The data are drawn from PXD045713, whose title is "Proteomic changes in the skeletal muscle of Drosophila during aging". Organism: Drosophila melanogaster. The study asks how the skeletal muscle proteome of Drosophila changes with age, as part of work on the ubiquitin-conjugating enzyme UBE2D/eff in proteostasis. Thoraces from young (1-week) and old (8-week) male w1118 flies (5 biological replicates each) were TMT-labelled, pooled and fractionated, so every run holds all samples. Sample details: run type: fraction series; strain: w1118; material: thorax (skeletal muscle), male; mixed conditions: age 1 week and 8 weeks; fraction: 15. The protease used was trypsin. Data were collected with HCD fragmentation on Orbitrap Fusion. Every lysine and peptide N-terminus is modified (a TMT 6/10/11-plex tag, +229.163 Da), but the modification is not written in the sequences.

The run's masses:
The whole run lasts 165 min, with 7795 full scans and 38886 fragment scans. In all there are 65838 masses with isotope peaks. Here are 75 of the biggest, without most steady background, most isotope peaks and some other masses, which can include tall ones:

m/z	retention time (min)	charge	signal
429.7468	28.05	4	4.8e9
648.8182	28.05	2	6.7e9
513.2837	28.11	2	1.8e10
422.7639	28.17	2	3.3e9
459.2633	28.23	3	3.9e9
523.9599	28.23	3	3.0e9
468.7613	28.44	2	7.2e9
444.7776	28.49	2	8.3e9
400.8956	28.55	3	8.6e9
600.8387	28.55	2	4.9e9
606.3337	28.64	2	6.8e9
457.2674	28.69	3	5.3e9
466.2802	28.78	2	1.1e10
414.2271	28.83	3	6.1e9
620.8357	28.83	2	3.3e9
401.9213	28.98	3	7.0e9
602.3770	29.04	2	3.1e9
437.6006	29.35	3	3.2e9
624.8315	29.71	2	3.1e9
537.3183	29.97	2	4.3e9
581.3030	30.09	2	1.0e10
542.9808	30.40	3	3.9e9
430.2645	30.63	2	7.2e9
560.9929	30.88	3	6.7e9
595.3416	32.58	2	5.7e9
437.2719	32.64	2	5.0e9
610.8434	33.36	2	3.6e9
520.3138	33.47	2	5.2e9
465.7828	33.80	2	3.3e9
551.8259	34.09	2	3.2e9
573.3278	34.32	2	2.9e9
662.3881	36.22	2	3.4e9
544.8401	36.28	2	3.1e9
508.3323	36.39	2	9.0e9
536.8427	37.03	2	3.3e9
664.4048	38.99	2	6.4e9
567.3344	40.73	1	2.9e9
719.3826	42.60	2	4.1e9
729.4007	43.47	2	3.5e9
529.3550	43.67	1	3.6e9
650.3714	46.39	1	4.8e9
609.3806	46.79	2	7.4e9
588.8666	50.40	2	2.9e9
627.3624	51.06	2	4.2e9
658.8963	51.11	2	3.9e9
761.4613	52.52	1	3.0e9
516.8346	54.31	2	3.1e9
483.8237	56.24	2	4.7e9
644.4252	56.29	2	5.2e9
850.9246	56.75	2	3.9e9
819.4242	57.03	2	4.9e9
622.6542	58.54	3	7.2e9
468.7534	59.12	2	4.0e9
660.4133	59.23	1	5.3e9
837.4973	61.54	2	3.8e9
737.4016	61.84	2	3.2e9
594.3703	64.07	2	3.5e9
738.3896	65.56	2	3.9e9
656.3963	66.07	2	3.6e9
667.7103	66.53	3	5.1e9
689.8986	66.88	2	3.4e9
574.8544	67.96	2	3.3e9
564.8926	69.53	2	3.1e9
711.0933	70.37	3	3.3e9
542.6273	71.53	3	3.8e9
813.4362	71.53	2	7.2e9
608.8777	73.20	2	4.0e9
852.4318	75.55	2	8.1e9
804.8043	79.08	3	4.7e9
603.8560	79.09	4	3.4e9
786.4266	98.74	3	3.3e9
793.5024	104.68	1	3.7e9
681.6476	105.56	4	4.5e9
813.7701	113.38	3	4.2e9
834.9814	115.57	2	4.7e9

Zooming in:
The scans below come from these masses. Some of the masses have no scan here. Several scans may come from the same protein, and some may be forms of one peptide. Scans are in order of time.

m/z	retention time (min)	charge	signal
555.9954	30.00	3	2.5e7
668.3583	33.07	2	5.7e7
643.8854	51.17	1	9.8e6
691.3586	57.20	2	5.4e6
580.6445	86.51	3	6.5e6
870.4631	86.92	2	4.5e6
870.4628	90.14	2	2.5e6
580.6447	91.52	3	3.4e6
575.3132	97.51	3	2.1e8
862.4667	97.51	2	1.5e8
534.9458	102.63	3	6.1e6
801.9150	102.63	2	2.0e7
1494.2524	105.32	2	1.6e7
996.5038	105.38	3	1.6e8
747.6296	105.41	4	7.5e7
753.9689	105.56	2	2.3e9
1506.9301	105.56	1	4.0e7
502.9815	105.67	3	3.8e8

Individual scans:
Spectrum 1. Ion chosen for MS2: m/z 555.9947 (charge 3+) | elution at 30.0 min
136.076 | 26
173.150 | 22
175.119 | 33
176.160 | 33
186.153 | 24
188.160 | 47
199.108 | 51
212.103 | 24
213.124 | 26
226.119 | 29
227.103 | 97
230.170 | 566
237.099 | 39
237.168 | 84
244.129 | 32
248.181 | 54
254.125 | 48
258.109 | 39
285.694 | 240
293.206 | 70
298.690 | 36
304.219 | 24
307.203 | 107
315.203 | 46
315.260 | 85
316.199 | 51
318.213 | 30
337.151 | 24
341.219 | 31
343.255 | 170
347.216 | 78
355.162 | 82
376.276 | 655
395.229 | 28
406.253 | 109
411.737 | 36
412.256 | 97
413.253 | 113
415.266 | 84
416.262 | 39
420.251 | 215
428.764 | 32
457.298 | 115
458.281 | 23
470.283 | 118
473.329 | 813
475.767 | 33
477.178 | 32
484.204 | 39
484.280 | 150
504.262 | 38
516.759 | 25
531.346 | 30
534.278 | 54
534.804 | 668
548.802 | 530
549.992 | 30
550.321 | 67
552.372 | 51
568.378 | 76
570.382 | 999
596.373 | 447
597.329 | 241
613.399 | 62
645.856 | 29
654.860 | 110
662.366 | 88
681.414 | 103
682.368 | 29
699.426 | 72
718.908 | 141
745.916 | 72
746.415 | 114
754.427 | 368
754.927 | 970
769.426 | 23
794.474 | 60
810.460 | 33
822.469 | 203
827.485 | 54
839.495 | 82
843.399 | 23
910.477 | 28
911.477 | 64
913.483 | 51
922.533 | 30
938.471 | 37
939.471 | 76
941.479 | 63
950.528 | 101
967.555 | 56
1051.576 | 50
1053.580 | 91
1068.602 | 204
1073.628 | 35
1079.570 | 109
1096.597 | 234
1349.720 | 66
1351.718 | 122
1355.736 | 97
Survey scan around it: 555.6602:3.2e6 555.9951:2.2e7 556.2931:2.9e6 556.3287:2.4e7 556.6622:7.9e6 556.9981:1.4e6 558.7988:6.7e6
What each peak is: 376.28: y1 +K, 473.33: y2 +P, 237.17: y2++, 570.38: y3 +P, 285.69: y3++, 699.43: y4 +E, 827.49: y5 +Q, 1053.58: y7 +PE, 662.37: y9++ +NR, 343.26: b1 +I, 457.30: b2 +N, 613.40: b3 +R, 307.20: b3++, 839.50: b5 +PE, 420.25: b5++, 967.56: b6 +Q, 484.28: b6++, 1096.60: b7 +E, 548.80: b7++, 597.33: b8++ +P, 645.86: b9++ +P, 552.37: y3-H2O, 681.41: y4-H2O, 810.46: y5-NH3, 596.37: b3-NH3, 298.69: b3-NH3++, 347.22: b4-NH3++, 822.47: b5-NH3, 411.74: b5-NH3++, 950.53: b6-NH3, 475.77: b6-NH3++, 1079.57: b7-NH3, 315.26: a1, 1068.60: a7, 549.99: prec-H2O+++, 550.32: prec-NH3+++, 199.11: int PE-CO, 227.10: int PE, 258.11: int EQ, 337.15: int PEQ-H2O, 355.16: int PEQ, 484.20: int PEQE, 230.17: tag ion
Hits: {"INRPEQEPPK": "high"}

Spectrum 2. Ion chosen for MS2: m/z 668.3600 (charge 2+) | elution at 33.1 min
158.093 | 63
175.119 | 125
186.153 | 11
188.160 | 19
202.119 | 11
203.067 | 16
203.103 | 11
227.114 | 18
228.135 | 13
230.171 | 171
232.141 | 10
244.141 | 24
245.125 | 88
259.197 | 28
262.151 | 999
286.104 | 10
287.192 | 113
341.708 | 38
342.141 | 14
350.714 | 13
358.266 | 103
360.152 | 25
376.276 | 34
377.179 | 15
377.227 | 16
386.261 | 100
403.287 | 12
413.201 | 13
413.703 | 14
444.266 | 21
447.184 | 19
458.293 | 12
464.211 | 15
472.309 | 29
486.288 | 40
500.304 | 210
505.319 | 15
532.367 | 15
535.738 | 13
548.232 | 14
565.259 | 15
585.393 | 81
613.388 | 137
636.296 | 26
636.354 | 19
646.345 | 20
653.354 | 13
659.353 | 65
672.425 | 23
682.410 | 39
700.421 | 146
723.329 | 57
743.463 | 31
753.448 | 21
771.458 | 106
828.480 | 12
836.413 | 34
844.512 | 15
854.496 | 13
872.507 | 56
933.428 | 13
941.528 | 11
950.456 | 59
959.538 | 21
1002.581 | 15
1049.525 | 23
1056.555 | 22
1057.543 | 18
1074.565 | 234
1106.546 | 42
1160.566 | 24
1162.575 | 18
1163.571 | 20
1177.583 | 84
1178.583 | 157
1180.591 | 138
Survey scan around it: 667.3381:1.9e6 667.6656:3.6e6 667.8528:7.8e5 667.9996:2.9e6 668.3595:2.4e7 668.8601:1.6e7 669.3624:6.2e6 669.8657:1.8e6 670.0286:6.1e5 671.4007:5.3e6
What each peak is: 175.12: y1 +R, 262.15: y2 +S, 377.18: y3 +D, 464.21: y4 +S, 565.26: y5 +T, 636.30: y6 +A, 723.33: y7 +S, 836.41: y8 +L, 950.46: y9 +N, 1049.53: y10 +V, 287.19: b1 +G, 386.26: b2 +V, 500.30: b3 +N, 613.39: b4 +L, 700.42: b5 +S, 771.46: b6 +A, 872.51: b7 +T, 959.54: b8 +S, 1074.57: b9 +D, 158.09: y1-NH3, 244.14: y2-H2O, 245.13: y2-NH3, 360.15: y3-NH3, 447.18: y4-NH3, 548.23: y5-NH3, 933.43: y9-NH3, 682.41: b5-H2O, 753.45: b6-H2O, 854.50: b7-H2O, 941.53: b8-H2O, 1056.56: b9-H2O, 1057.54: b9-NH3, 259.20: a1, 358.27: a2, 472.31: a3, 585.39: a4, 672.43: a5, 743.46: a6, 844.51: a7, 659.35: prec-H2O++, 203.07: int SD, 228.14: int NL, 230.17: tag ion
Hits: {"GVNLSATSDSR": "high"}

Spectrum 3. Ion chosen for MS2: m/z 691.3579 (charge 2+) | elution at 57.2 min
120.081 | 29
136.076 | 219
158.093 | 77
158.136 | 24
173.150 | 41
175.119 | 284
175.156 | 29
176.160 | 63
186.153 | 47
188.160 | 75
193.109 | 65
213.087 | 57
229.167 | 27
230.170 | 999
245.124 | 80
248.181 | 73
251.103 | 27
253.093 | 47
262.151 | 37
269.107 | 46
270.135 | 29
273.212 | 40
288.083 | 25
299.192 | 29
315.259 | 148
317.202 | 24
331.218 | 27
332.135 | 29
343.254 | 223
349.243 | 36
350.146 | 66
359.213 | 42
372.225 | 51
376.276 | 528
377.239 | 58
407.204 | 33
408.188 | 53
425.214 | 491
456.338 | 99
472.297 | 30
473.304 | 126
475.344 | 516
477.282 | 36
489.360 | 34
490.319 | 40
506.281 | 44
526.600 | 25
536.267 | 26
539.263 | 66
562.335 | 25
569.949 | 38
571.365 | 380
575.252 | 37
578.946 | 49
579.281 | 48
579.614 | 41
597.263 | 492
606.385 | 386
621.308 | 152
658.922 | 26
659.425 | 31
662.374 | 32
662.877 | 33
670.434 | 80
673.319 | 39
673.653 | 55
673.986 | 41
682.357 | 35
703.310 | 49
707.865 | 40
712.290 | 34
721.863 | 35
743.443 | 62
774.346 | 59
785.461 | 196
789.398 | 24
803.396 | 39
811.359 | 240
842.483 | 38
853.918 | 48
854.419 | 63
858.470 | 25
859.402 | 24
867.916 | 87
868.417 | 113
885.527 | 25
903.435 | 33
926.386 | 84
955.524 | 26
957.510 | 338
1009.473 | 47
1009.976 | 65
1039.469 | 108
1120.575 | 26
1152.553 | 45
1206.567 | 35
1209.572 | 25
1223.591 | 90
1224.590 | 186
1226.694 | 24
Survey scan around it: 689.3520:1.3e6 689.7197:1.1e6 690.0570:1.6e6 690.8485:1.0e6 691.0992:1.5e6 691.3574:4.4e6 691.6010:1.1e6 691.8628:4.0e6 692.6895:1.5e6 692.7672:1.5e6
What each peak is: 175.12: y1 +R, 262.15: y2 +S, 425.21: y3 +Y, 597.26: y5 +GD, 712.29: y6 +D, 811.36: y7 +V, 926.39: y8 +D, 1039.47: y9 +L, 343.25: b1 +L, 456.34: b2 +L, 571.37: b3 +D, 670.43: b4 +V, 785.46: b5 +D, 842.48: b6 +G, 957.51: b7 +D, 1120.58: b8 +Y, 158.09: y1-NH3, 245.12: y2-NH3, 407.20: y3-H2O, 408.19: y3-NH3, 315.26: a1, 682.36: prec-H2O++, 288.08: int DGD, 136.08: imm. Y, 230.17: tag ion
Hits: {"LLDVDGDYSR": "fairly high"}

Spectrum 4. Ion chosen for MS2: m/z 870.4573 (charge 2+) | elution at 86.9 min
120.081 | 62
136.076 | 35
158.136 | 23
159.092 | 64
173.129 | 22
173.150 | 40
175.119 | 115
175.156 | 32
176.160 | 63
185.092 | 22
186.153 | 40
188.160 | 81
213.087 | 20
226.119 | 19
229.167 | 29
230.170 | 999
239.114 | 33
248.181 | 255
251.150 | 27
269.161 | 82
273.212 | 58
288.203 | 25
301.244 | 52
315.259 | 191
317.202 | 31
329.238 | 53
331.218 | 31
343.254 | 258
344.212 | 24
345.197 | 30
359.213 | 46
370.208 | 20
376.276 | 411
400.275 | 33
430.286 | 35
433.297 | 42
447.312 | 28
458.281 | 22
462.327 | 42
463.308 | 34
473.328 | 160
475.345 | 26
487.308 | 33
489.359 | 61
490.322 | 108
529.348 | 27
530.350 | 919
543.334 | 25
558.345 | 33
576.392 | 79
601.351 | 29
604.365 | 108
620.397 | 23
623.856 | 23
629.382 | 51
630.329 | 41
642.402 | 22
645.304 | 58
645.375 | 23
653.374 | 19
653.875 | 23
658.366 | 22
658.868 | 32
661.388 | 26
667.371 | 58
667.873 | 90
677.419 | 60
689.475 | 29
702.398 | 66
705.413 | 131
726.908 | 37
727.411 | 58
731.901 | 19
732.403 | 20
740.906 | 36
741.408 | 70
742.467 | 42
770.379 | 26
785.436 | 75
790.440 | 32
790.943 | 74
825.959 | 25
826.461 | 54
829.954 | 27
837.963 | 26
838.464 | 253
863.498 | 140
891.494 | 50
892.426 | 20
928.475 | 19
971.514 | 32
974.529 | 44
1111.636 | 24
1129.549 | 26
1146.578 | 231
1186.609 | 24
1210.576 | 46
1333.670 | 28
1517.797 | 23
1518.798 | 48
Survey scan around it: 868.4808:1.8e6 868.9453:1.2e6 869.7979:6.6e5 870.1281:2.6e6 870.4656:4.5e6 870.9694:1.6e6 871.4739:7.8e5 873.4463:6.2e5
What each peak is: 376.28: y1 +K, 433.30: y2 +G, 530.35: y3 +P, 645.38: y4 +D, 702.40: y5 +G, 343.25: b1 +I, 490.32: b2 +F, 604.37: b3 +N, 705.41: b4 +T, 891.49: b5 +W, 1210.58: b8 +M(+15.99)GD, 785.44: y6-CH4SO, 971.51: y7-CH4SO, 1186.61: y9-CH4SO, 1333.67: y10-CH4SO, 974.53: b6-CH4SO, 1146.58: b8-CH4SO, 315.26: a1, 462.33: a2, 677.42: a4, 863.50: a5, 838.46: prec-CH4SO++, 120.08: imm. F, 159.09: imm. W, 230.17: tag ion
Hits: {"IFNTWM(+15.99)GDPGK": "fairly high"}

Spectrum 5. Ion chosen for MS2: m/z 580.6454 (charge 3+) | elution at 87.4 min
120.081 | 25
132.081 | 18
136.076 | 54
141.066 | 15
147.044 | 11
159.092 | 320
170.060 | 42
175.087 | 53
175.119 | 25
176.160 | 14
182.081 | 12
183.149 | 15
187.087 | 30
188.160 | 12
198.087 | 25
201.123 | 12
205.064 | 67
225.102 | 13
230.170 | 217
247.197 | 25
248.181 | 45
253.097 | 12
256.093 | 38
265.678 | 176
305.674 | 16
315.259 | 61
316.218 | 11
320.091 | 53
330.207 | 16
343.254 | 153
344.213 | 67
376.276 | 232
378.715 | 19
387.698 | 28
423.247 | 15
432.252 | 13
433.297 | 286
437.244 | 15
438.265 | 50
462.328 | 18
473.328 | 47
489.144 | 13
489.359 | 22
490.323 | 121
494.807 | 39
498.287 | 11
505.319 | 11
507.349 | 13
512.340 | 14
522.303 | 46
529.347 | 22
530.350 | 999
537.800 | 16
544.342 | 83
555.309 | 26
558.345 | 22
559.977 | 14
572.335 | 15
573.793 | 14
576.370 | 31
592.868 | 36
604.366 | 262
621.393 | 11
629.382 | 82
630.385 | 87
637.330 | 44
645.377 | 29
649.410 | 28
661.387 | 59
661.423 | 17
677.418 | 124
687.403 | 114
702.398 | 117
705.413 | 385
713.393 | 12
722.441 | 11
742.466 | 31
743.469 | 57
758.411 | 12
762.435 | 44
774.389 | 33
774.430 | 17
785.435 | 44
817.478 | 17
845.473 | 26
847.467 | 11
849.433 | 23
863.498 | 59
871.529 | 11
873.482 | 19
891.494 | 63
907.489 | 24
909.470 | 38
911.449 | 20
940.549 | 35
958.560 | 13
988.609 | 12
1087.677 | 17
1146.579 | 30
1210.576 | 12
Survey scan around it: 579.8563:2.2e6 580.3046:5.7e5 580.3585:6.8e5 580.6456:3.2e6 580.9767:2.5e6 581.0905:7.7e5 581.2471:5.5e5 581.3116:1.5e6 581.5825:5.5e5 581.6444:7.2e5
Same neutral mass as scan 4, at another charge. The peaks in common include that scan's b4, b5, b8, y1, y2, y3, y4 and y5.
What each peak is: 376.28: y1 +K, 433.30: y2 +G, 530.35: y3 +P, 265.68: y3++, 645.38: y4 +D, 702.40: y5 +G, 849.43: y6 +M(+15.99), 343.25: b1 +I, 490.32: b2 +F, 604.37: b3 +N, 705.41: b4 +T, 891.49: b5 +W, 1210.58: b8 +M(+15.99)GD, 512.34: y3-H2O, 785.44: y6-CH4SO, 687.40: b4-H2O, 873.48: b5-H2O, 1146.58: b8-CH4SO, 315.26: a1, 462.33: a2, 576.37: a3, 677.42: a4, 863.50: a5, 205.06: int M(+15.99)G, 320.09: int M(+15.99)GD, 120.08: imm. F, 159.09: imm. W, 230.17: tag ion
Hits: {"IFNTWM(+15.99)GDPGK": "high"}

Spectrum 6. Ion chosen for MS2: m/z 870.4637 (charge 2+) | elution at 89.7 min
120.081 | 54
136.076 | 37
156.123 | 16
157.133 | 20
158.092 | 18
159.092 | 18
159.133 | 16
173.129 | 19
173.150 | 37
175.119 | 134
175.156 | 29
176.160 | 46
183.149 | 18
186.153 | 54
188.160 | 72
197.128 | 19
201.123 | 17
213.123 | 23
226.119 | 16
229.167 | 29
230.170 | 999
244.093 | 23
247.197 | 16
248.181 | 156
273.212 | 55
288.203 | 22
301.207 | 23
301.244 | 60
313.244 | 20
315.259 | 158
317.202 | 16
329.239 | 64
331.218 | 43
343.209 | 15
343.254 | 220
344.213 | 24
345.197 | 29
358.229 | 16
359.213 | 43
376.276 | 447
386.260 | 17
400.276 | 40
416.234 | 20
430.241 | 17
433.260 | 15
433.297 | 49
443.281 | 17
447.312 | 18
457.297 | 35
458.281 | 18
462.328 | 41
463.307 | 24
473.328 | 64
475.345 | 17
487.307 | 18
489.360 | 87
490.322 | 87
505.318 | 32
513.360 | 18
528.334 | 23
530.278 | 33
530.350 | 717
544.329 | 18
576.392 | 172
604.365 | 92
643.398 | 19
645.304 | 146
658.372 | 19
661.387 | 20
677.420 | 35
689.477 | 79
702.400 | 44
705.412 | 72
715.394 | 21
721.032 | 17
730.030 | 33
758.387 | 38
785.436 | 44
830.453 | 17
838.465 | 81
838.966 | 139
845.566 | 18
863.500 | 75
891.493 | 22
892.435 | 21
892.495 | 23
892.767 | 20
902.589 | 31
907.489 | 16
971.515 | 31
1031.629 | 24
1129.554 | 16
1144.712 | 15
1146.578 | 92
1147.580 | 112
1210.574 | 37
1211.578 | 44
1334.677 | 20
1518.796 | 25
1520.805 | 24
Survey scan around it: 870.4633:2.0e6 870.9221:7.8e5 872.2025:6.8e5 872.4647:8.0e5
Same neutral mass as scan 5, at another charge, but 2 min later. Shared peaks include scan 5's b3, b4, b5, b8, y1, y2, y3 and y5.
What each peak is: 376.28: y1 +K, 433.30: y2 +G, 530.35: y3 +P, 702.40: y5 +GD, 343.25: b1 +I, 490.32: b2 +F, 604.37: b3 +N, 705.41: b4 +T, 891.49: b5 +W, 1210.57: b8 +M(+15.99)GD, 785.44: y6-CH4SO, 971.52: y7-CH4SO, 1146.58: b8-CH4SO, 315.26: a1, 462.33: a2, 677.42: a4, 863.50: a5, 838.47: prec-CH4SO++, 120.08: imm. F, 159.09: imm. W, 230.17: tag ion, 838.97: prec-CH4SO++ 13C, 892.50: b5 13C, 1147.58: b8-CH4SO 13C, 1211.58: b8 13C
Hits: {"IFNTWM(+15.99)GDPGK": "high"}

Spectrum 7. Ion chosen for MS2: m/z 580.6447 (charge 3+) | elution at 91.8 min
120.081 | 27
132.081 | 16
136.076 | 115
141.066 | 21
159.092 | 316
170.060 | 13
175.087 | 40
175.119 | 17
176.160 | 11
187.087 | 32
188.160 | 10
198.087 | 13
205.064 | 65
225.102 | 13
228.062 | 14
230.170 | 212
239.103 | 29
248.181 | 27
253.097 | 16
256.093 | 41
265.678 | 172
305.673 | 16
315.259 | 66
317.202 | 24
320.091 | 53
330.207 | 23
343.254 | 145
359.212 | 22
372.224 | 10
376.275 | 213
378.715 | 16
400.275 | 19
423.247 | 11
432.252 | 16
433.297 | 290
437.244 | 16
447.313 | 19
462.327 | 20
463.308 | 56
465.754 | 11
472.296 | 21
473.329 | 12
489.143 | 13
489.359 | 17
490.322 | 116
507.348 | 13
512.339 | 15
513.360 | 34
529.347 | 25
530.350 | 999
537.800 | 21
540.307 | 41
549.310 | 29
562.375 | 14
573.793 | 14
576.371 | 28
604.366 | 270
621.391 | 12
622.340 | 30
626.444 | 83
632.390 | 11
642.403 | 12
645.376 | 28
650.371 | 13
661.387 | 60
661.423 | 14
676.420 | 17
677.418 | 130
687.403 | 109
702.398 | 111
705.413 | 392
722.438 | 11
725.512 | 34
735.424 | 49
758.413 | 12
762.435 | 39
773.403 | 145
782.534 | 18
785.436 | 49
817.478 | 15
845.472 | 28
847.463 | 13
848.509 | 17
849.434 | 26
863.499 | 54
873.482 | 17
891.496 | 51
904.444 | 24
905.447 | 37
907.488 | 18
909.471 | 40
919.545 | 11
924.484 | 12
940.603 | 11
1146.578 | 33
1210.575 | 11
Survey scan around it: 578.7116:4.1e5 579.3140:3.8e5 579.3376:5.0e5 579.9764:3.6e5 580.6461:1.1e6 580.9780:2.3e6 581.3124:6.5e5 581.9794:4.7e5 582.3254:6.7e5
Same neutral mass as scan 6, at another charge, but 2 min later. Recurring here: that scan's b3, b4, b5, b8, y1, y2, y3 and y5.
What each peak is: 376.28: y1 +K, 433.30: y2 +G, 530.35: y3 +P, 265.68: y3++, 645.38: y4 +D, 702.40: y5 +G, 849.43: y6 +M(+15.99), 343.25: b1 +I, 490.32: b2 +F, 604.37: b3 +N, 705.41: b4 +T, 891.50: b5 +W, 1210.58: b8 +M(+15.99)GD, 512.34: y3-H2O, 785.44: y6-CH4SO, 687.40: b4-H2O, 873.48: b5-H2O, 1146.58: b8-CH4SO, 315.26: a1, 462.33: a2, 576.37: a3, 677.42: a4, 863.50: a5, 205.06: int M(+15.99)G, 320.09: int M(+15.99)GD, 120.08: imm. F, 159.09: imm. W, 230.17: tag ion
Hits: {"IFNTWM(+15.99)GDPGK": "high"}

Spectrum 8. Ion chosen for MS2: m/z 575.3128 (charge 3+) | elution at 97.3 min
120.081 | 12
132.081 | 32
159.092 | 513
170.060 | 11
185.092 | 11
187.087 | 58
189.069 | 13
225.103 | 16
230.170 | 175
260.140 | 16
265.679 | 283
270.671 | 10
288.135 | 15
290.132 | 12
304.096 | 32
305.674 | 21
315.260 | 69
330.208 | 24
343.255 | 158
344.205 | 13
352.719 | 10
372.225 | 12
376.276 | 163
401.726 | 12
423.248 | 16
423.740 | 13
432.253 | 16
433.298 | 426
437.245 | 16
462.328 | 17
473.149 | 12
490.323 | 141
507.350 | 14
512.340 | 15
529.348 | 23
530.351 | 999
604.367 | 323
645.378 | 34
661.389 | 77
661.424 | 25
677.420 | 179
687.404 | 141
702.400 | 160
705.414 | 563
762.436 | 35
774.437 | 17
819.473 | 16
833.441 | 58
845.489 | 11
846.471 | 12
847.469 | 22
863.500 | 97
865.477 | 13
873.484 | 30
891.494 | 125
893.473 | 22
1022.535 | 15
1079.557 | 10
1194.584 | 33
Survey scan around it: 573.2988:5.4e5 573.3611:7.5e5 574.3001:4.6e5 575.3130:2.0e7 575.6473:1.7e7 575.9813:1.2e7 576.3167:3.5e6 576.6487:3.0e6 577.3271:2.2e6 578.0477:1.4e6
Compared with scan 4, this peptide measures about 15.98 Da lighter. The peaks in common include scan 4's b3, b4, b5, y1, y2, y3, y4 and y5. Moved by the same mass: scan 4's b8 to 1194.58.
What each peak is: 376.28: y1 +K, 433.30: y2 +G, 530.35: y3 +P, 265.68: y3++, 645.38: y4 +D, 702.40: y5 +G, 833.44: y6 +M, 343.26: b1 +I, 490.32: b2 +F, 604.37: b3 +N, 705.41: b4 +T, 891.49: b5 +W, 1022.54: b6 +M, 1079.56: b7 +G, 1194.58: b8 +D, 512.34: y3-H2O, 687.40: b4-H2O, 873.48: b5-H2O, 315.26: a1, 462.33: a2, 677.42: a4, 863.50: a5, 189.07: int MG, 260.14: int TW-CO, 288.14: int TW, 304.10: int MGD, 120.08: imm. F, 159.09: imm. W, 230.17: tag ion
Hits: {"IFNTWMGDPGK": "high"}

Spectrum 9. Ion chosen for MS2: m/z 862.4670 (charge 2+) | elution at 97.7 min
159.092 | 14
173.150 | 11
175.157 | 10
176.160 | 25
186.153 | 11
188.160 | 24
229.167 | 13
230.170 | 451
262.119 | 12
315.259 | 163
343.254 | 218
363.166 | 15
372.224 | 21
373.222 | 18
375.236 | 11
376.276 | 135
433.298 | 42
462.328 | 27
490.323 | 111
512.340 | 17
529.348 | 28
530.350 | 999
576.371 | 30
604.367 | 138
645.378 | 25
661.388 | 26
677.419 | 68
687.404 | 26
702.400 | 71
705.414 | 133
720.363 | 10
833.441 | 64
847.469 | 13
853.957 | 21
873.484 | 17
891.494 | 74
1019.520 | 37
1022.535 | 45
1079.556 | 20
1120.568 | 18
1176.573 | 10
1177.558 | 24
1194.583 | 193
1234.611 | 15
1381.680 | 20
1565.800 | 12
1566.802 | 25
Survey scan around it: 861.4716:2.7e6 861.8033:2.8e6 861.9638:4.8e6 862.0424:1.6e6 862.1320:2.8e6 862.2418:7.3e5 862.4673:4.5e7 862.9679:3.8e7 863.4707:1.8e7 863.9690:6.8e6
The same neutral mass as scan 8, in a different charge state and at about the same time. The peaks in common include that scan's b7, b8, y1, y2, y3, y4, y5 and y6.
What each peak is: 376.28: y1 +K, 433.30: y2 +G, 530.35: y3 +P, 645.38: y4 +D, 702.40: y5 +G, 833.44: y6 +M, 1019.52: y7 +W, 1120.57: y8 +T, 1234.61: y9 +N, 1381.68: y10 +F, 343.25: b1 +I, 490.32: b2 +F, 604.37: b3 +N, 705.41: b4 +T, 891.49: b5 +W, 1022.54: b6 +M, 1079.56: b7 +G, 1194.58: b8 +D, 512.34: y3-H2O, 687.40: b4-H2O, 873.48: b5-H2O, 1176.57: b8-H2O, 1177.56: b8-NH3, 315.26: a1, 462.33: a2, 576.37: a3, 677.42: a4, 853.96: prec-NH3++, 262.12: int FN, 363.17: int FNT, 159.09: imm. W, 230.17: tag ion
Hits: {"IFNTWMGDPGK": "high"}

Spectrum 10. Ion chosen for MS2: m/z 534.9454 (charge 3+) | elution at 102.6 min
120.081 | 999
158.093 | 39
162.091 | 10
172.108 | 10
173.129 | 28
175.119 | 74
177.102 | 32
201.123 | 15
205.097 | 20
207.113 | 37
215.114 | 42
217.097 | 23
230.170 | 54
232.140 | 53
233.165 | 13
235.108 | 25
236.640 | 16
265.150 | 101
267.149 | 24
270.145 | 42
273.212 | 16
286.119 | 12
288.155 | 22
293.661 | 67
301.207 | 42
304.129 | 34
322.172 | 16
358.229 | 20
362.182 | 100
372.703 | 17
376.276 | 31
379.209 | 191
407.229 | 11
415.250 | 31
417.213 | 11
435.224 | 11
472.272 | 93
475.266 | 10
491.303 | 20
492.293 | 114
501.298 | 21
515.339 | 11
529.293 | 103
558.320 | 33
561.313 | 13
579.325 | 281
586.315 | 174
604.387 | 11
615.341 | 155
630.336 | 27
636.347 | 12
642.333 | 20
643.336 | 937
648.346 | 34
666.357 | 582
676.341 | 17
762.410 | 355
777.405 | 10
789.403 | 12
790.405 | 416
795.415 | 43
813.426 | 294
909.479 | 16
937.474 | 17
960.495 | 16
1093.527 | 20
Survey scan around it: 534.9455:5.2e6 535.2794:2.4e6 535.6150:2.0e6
What each peak is: 175.12: y1 +R, 232.14: y2 +G, 379.21: y3 +F, 492.29: y4 +I, 579.33: y5 +S, 666.36: y6 +S, 813.43: y7 +F, 960.50: y8 +F, 301.21: b1 +A, 358.23: b2 +G, 415.25: b3 +G, 472.27: b4 +G, 529.29: b5 +G, 586.32: b6 +G, 643.34: b7 +G, 790.41: b8 +F, 937.47: b9 +F, 158.09: y1-NH3, 215.11: y2-NH3, 362.18: y3-NH3, 475.27: y4-NH3, 561.31: y5-H2O, 648.35: y6-H2O, 795.42: y7-H2O, 1093.53: b11-H2O, 273.21: a1, 501.30: a5, 558.32: a6, 615.34: a7, 762.41: a8, 909.48: a9, 173.13: int SI-CO, 177.10: int GF-CO, 201.12: int SI, 205.10: int GF, 207.11: int FS-CO, 217.10: int FS-H2O, 235.11: int FS, 270.15: int SSI-H2O, 288.16: int SSI, 435.22: int FSSI, 120.08: imm. F, 230.17: tag ion
Hits: {"AGGGGGGFFSSIFGR": "high"}

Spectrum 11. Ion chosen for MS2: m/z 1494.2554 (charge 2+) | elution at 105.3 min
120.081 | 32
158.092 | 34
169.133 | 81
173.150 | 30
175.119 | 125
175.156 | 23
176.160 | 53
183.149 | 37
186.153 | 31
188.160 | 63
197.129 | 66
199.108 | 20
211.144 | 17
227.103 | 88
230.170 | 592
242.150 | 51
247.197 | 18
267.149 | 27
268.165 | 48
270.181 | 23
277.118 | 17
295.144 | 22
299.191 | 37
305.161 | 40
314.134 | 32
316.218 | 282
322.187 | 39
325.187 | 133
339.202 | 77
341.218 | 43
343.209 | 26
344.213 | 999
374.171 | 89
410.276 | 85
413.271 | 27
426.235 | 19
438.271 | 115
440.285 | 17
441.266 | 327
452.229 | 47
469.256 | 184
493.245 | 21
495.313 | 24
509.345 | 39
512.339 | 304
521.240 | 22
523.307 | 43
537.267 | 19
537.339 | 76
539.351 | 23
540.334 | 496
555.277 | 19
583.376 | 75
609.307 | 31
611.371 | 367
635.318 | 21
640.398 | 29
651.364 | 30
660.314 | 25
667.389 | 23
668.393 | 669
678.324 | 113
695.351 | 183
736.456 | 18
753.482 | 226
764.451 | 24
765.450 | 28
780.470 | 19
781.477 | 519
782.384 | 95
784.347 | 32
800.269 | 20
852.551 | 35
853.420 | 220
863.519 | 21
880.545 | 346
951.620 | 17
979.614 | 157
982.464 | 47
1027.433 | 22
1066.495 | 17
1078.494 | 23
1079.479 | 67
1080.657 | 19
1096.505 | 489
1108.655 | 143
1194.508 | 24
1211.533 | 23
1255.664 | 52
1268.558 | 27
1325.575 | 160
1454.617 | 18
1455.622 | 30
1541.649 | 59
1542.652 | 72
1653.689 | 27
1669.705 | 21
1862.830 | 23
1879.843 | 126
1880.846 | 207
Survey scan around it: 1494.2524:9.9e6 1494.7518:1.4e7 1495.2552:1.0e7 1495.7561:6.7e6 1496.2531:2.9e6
What each peak is: 175.12: y1 +R, 322.19: y2 +F, 469.26: y3 +F, 695.35: y5 +PE, 782.38: y6 +S, 853.42: y7 +A, 982.46: y8 +E, 1096.51: y9 +N, 1211.53: y10 +D, 1268.56: y11 +G, 1325.58: y12 +G, 1454.62: y13 +E, 1541.65: y14 +S, 1669.71: y15 +Q, 1879.84: y17 +PI, 344.21: b1 +N, 441.27: b2 +P, 540.33: b3 +V, 611.37: b4 +A, 668.39: b5 +G, 781.48: b6 +I, 880.55: b7 +V, 979.61: b8 +V, 1108.66: b9 +E, 158.09: y1-NH3, 305.16: y2-NH3, 452.23: y3-NH3, 678.32: y5-NH3, 1078.49: y9-H2O, 1079.48: y9-NH3, 1194.51: y10-NH3, 1862.83: y17-NH3, 523.31: b3-NH3, 651.36: b5-NH3, 764.45: b6-NH3, 863.52: b7-NH3, 316.22: a1, 413.27: a2, 512.34: a3, 583.38: a4, 640.40: a5, 753.48: a6, 852.55: a7, 951.62: a8, 1080.66: a9, 169.13: int PV-CO, 183.15: int PI-CO, 197.13: int PV, 199.11: int EP-CO, 211.14: int PI, 227.10: int EP, 242.15: int IQ, 267.15: int FF-CO, 268.17: int PVA, 270.18: int GIV, 277.12: int EF, 295.14: int FF, 314.13: int SPE, 325.19: int PVAG, 339.20: int PIQ, 341.22: int VAGI, 374.17: int PEF, 426.24: int PIQS, 438.27: int PVAGI, 521.24: int PEFF, 537.34: int PVAGIV, 555.28: int PIQSE, 120.08: imm. F, 230.17: tag ion, 1455.62: y13 13C, 1542.65: y14 13C, 1880.85: y17 13C
Hits: {"NPVAGIVVEPIQSEGGDNEASPEFFR": "high"}

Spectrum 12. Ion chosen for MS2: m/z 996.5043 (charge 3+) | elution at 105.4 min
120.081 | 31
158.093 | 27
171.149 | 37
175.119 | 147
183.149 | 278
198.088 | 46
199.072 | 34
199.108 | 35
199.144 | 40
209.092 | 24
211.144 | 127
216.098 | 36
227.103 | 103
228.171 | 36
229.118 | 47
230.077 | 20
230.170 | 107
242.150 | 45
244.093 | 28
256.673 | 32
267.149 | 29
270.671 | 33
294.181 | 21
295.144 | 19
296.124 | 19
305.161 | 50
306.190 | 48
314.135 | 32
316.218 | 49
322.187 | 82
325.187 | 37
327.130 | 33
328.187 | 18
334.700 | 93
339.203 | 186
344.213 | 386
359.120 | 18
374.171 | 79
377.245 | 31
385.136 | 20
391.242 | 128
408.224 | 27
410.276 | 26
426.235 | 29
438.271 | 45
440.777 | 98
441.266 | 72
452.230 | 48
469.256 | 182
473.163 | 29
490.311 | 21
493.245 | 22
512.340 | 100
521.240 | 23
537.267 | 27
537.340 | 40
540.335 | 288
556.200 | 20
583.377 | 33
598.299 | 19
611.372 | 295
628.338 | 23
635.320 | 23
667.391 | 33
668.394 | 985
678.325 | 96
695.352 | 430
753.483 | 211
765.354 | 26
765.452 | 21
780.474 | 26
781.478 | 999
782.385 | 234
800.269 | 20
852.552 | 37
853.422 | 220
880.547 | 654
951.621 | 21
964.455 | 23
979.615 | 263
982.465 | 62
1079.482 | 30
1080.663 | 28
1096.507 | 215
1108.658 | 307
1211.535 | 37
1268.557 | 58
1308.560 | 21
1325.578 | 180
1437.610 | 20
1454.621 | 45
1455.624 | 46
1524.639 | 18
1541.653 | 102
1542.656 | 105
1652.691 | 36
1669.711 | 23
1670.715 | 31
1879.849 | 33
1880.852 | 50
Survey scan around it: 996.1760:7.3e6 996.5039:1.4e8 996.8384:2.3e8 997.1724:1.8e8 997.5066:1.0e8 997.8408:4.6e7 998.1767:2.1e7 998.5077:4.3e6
The same neutral mass as scan 11, at another charge and at about the same time. Shared peaks include that scan's y9, y10, y11, y12, y13, y14, y15 and y17.
What each peak is: 175.12: y1 +R, 322.19: y2 +F, 469.26: y3 +F, 598.30: y4 +E, 695.35: y5 +P, 782.39: y6 +S, 853.42: y7 +A, 982.47: y8 +E, 1096.51: y9 +N, 1211.54: y10 +D, 1268.56: y11 +G, 1325.58: y12 +G, 1454.62: y13 +E, 1541.65: y14 +S, 1669.71: y15 +Q, 1879.85: y17 +PI, 344.21: b1 +N, 441.27: b2 +P, 540.34: b3 +V, 611.37: b4 +A, 668.39: b5 +G, 781.48: b6 +I, 880.55: b7 +V, 979.62: b8 +V, 1108.66: b9 +E, 158.09: y1-NH3, 305.16: y2-NH3, 452.23: y3-NH3, 678.33: y5-NH3, 765.35: y6-NH3, 964.46: y8-H2O, 1079.48: y9-NH3, 1308.56: y12-NH3, 1524.64: y14-NH3, 1652.69: y15-NH3, 316.22: a1, 512.34: a3, 583.38: a4, 753.48: a6, 852.55: a7, 951.62: a8, 1080.66: a9, 171.15: int VV-CO, 183.15: int PI-CO, 198.09: int QS-H2O, 199.11: int EP-CO, 199.14: int VV, 209.09: int EP-H2O, 211.14: int PI, 216.10: int QS, 227.10: int EP, 229.12: int VE, 230.08: int DN, 242.15: int IQ, 244.09: int NE, 267.15: int FF-CO, 295.14: int FF, 296.12: int SPE-H2O, 314.14: int SPE, 325.19: int PVAG, 328.19: int VVE, 339.20: int PIQ, 359.12: int DNE, 374.17: int PEF, 426.24: int PIQS, 438.27: int PVAGI, 521.24: int PEFF, 537.34: int PVAGIV, 120.08: imm. F, 230.17: tag ion, 1455.62: y13 13C, 1542.66: y14 13C, 1670.72: y15 13C, 1880.85: y17 13C
Hits: {"NPVAGIVVEPIQSEGGDNEASPEFFR": "high"}

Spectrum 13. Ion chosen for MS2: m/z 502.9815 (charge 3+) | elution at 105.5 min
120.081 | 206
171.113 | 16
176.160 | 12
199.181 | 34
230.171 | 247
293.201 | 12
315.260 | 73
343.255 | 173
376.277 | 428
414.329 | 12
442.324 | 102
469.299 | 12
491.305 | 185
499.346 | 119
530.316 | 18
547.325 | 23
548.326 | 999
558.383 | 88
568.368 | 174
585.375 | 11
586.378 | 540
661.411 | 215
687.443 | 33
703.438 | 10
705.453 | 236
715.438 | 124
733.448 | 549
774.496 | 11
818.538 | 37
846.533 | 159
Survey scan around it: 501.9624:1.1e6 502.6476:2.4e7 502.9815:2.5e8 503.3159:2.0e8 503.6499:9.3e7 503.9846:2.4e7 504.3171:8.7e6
What each peak is: 376.28: y1 +K, 491.31: y2 +D, 548.33: y3 +G, 661.41: y4 +I, 774.50: y5 +L, 343.26: b1 +I, 442.32: b2 +V, 499.35: b3 +G, 586.38: b4 +S, 733.45: b5 +F, 846.53: b6 +L, 530.32: y3-H2O, 568.37: b4-H2O, 715.44: b5-H2O, 315.26: a1, 414.33: a2, 558.38: a4, 705.45: a5, 818.54: a6, 171.11: int IG, 120.08: imm. F, 230.17: tag ion
Hits: {"IVGSFLIGDK": "high"}

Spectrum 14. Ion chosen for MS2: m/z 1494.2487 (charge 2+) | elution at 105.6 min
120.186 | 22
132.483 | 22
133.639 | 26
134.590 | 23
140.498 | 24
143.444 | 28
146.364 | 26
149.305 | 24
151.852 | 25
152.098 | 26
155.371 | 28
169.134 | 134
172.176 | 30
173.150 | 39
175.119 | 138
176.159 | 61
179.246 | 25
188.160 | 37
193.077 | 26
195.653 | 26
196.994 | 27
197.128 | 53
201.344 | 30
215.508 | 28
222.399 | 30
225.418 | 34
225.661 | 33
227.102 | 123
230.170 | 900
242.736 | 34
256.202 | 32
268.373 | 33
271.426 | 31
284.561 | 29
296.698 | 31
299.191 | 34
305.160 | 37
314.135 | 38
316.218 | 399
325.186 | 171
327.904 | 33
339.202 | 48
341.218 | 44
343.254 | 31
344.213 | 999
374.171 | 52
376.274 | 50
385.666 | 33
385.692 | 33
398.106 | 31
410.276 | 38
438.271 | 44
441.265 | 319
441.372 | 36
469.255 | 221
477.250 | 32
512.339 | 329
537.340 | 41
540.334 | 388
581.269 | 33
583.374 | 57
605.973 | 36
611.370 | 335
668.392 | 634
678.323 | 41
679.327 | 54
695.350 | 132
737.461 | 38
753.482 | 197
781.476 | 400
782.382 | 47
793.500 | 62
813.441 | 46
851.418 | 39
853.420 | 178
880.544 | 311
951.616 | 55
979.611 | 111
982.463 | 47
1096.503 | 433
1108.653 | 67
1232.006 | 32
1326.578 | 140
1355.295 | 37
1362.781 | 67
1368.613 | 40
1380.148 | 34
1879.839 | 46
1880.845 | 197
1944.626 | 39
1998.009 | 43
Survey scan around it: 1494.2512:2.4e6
The same neutral mass as scan 12, at another charge and at about the same time. Shared peaks include scan 12's y1, y3, y5, y6, y7, y8, y9 and y17.
What each peak is: 175.12: y1 +R, 469.26: y3 +FF, 695.35: y5 +PE, 782.38: y6 +S, 853.42: y7 +A, 982.46: y8 +E, 1096.50: y9 +N, 1879.84: y17, 344.21: b1 +N, 441.27: b2 +P, 540.33: b3 +V, 611.37: b4 +A, 668.39: b5 +G, 781.48: b6 +I, 880.54: b7 +V, 979.61: b8 +V, 1108.65: b9 +E, 305.16: y2-NH3, 581.27: y4-NH3, 678.32: y5-NH3, 316.22: a1, 512.34: a3, 583.37: a4, 753.48: a6, 951.62: a8, 169.13: int PV-CO, 197.13: int PV, 227.10: int EP, 314.14: int SPE, 325.19: int PVAG, 339.20: int PIQ, 341.22: int VAGI, 374.17: int PEF, 438.27: int PVAGI, 537.34: int PVAGIV, 230.17: tag ion
Hits: {"NPVAGIVVEPIQSEGGDNEASPEFFR": "high"}

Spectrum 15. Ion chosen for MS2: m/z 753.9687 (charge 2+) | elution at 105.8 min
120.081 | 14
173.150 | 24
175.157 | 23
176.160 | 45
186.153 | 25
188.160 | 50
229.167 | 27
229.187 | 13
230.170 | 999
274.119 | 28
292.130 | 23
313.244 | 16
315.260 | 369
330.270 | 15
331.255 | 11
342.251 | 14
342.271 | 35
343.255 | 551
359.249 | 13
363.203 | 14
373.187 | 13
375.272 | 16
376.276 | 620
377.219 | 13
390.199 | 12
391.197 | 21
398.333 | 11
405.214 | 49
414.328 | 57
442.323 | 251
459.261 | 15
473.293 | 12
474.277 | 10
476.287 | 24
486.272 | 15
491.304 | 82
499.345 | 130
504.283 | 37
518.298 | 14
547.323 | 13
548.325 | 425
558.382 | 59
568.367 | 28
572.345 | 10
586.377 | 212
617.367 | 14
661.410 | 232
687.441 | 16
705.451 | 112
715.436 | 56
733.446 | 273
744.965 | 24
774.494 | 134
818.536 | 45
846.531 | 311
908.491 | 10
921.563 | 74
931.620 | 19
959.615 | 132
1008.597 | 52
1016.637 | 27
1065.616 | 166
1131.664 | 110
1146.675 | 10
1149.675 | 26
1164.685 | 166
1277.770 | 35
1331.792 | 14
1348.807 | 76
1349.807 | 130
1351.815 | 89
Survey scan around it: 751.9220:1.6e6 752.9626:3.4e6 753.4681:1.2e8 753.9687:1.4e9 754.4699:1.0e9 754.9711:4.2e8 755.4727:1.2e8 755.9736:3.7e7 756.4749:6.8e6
The same neutral mass as scan 13, at another charge and at about the same time. Recurring here: scan 13's b4, b5, b6, y1, y2, y3, y4 and y5.
What each peak is: 376.28: y1 +K, 491.30: y2 +D, 548.33: y3 +G, 661.41: y4 +I, 774.49: y5 +L, 921.56: y6 +F, 1008.60: y7 +S, 1065.62: y8 +G, 1164.69: y9 +V, 343.26: b1 +I, 442.32: b2 +V, 499.35: b3 +G, 586.38: b4 +S, 733.45: b5 +F, 846.53: b6 +L, 959.62: b7 +I, 1016.64: b8 +G, 1131.66: b9 +D, 359.25: y1-NH3, 473.29: y2-H2O, 474.28: y2-NH3, 1146.68: y9-H2O, 568.37: b4-H2O, 715.44: b5-H2O, 315.26: a1, 414.33: a2, 558.38: a4, 705.45: a5, 818.54: a6, 931.62: a7, 744.97: prec-H2O++, 274.12: int GSF-H2O, 292.13: int GSF, 391.20: int VGSF, 405.21: int GSFL, 120.08: imm. F, 230.17: tag ion
Hits: {"IVGSFLIGDK": "high"}

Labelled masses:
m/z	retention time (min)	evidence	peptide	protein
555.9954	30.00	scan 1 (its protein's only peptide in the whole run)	INRPEQEPPK	Chitin-binding type-2 domain-containing protein (A8DY89) (rests on one peptide)
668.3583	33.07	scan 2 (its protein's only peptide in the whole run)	GVNLSATSDSR	ATP-binding cassette sub-family F member 3 (Q9VW13) (rests on one peptide)
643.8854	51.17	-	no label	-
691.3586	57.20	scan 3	LLDVDGDYSR	Uncharacterized protein, isoform C (A8DY97)
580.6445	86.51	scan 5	IFNTWM(+15.99)GDPGK	Gabat
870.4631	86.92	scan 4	IFNTWM(+15.99)GDPGK	Gabat
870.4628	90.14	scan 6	IFNTWM(+15.99)GDPGK	Gabat
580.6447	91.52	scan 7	IFNTWM(+15.99)GDPGK	Gabat
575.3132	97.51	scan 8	IFNTWMGDPGK	Gabat
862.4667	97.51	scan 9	IFNTWMGDPGK	Gabat
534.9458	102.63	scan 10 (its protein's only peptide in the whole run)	AGGGGGGFFSSIFGR	LD23856p (Q7K4T8) (rests on one peptide)
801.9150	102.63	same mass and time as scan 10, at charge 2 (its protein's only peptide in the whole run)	AGGGGGGFFSSIFGR	LD23856p (Q7K4T8) (rests on one peptide)
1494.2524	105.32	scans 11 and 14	NPVAGIVVEPIQSEGGDNEASPEFFR	Gabat
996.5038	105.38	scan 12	NPVAGIVVEPIQSEGGDNEASPEFFR	Gabat
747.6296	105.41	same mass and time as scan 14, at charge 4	NPVAGIVVEPIQSEGGDNEASPEFFR	Gabat
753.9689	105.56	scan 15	IVGSFLIGDK	GM14349p (Q9VAC1)
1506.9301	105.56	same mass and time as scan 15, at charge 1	IVGSFLIGDK	GM14349p (Q9VAC1)
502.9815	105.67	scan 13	IVGSFLIGDK	GM14349p (Q9VAC1)

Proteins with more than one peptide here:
- Scans 4, 5, 6, 7, 8, 9, 11, 12 and 14: 2 peptides of (S)-3-amino-2-methylpropionate transaminase (Gabat, Q8MYV0). These scans cover residues 272-297 and 365-375 of its 486 residues.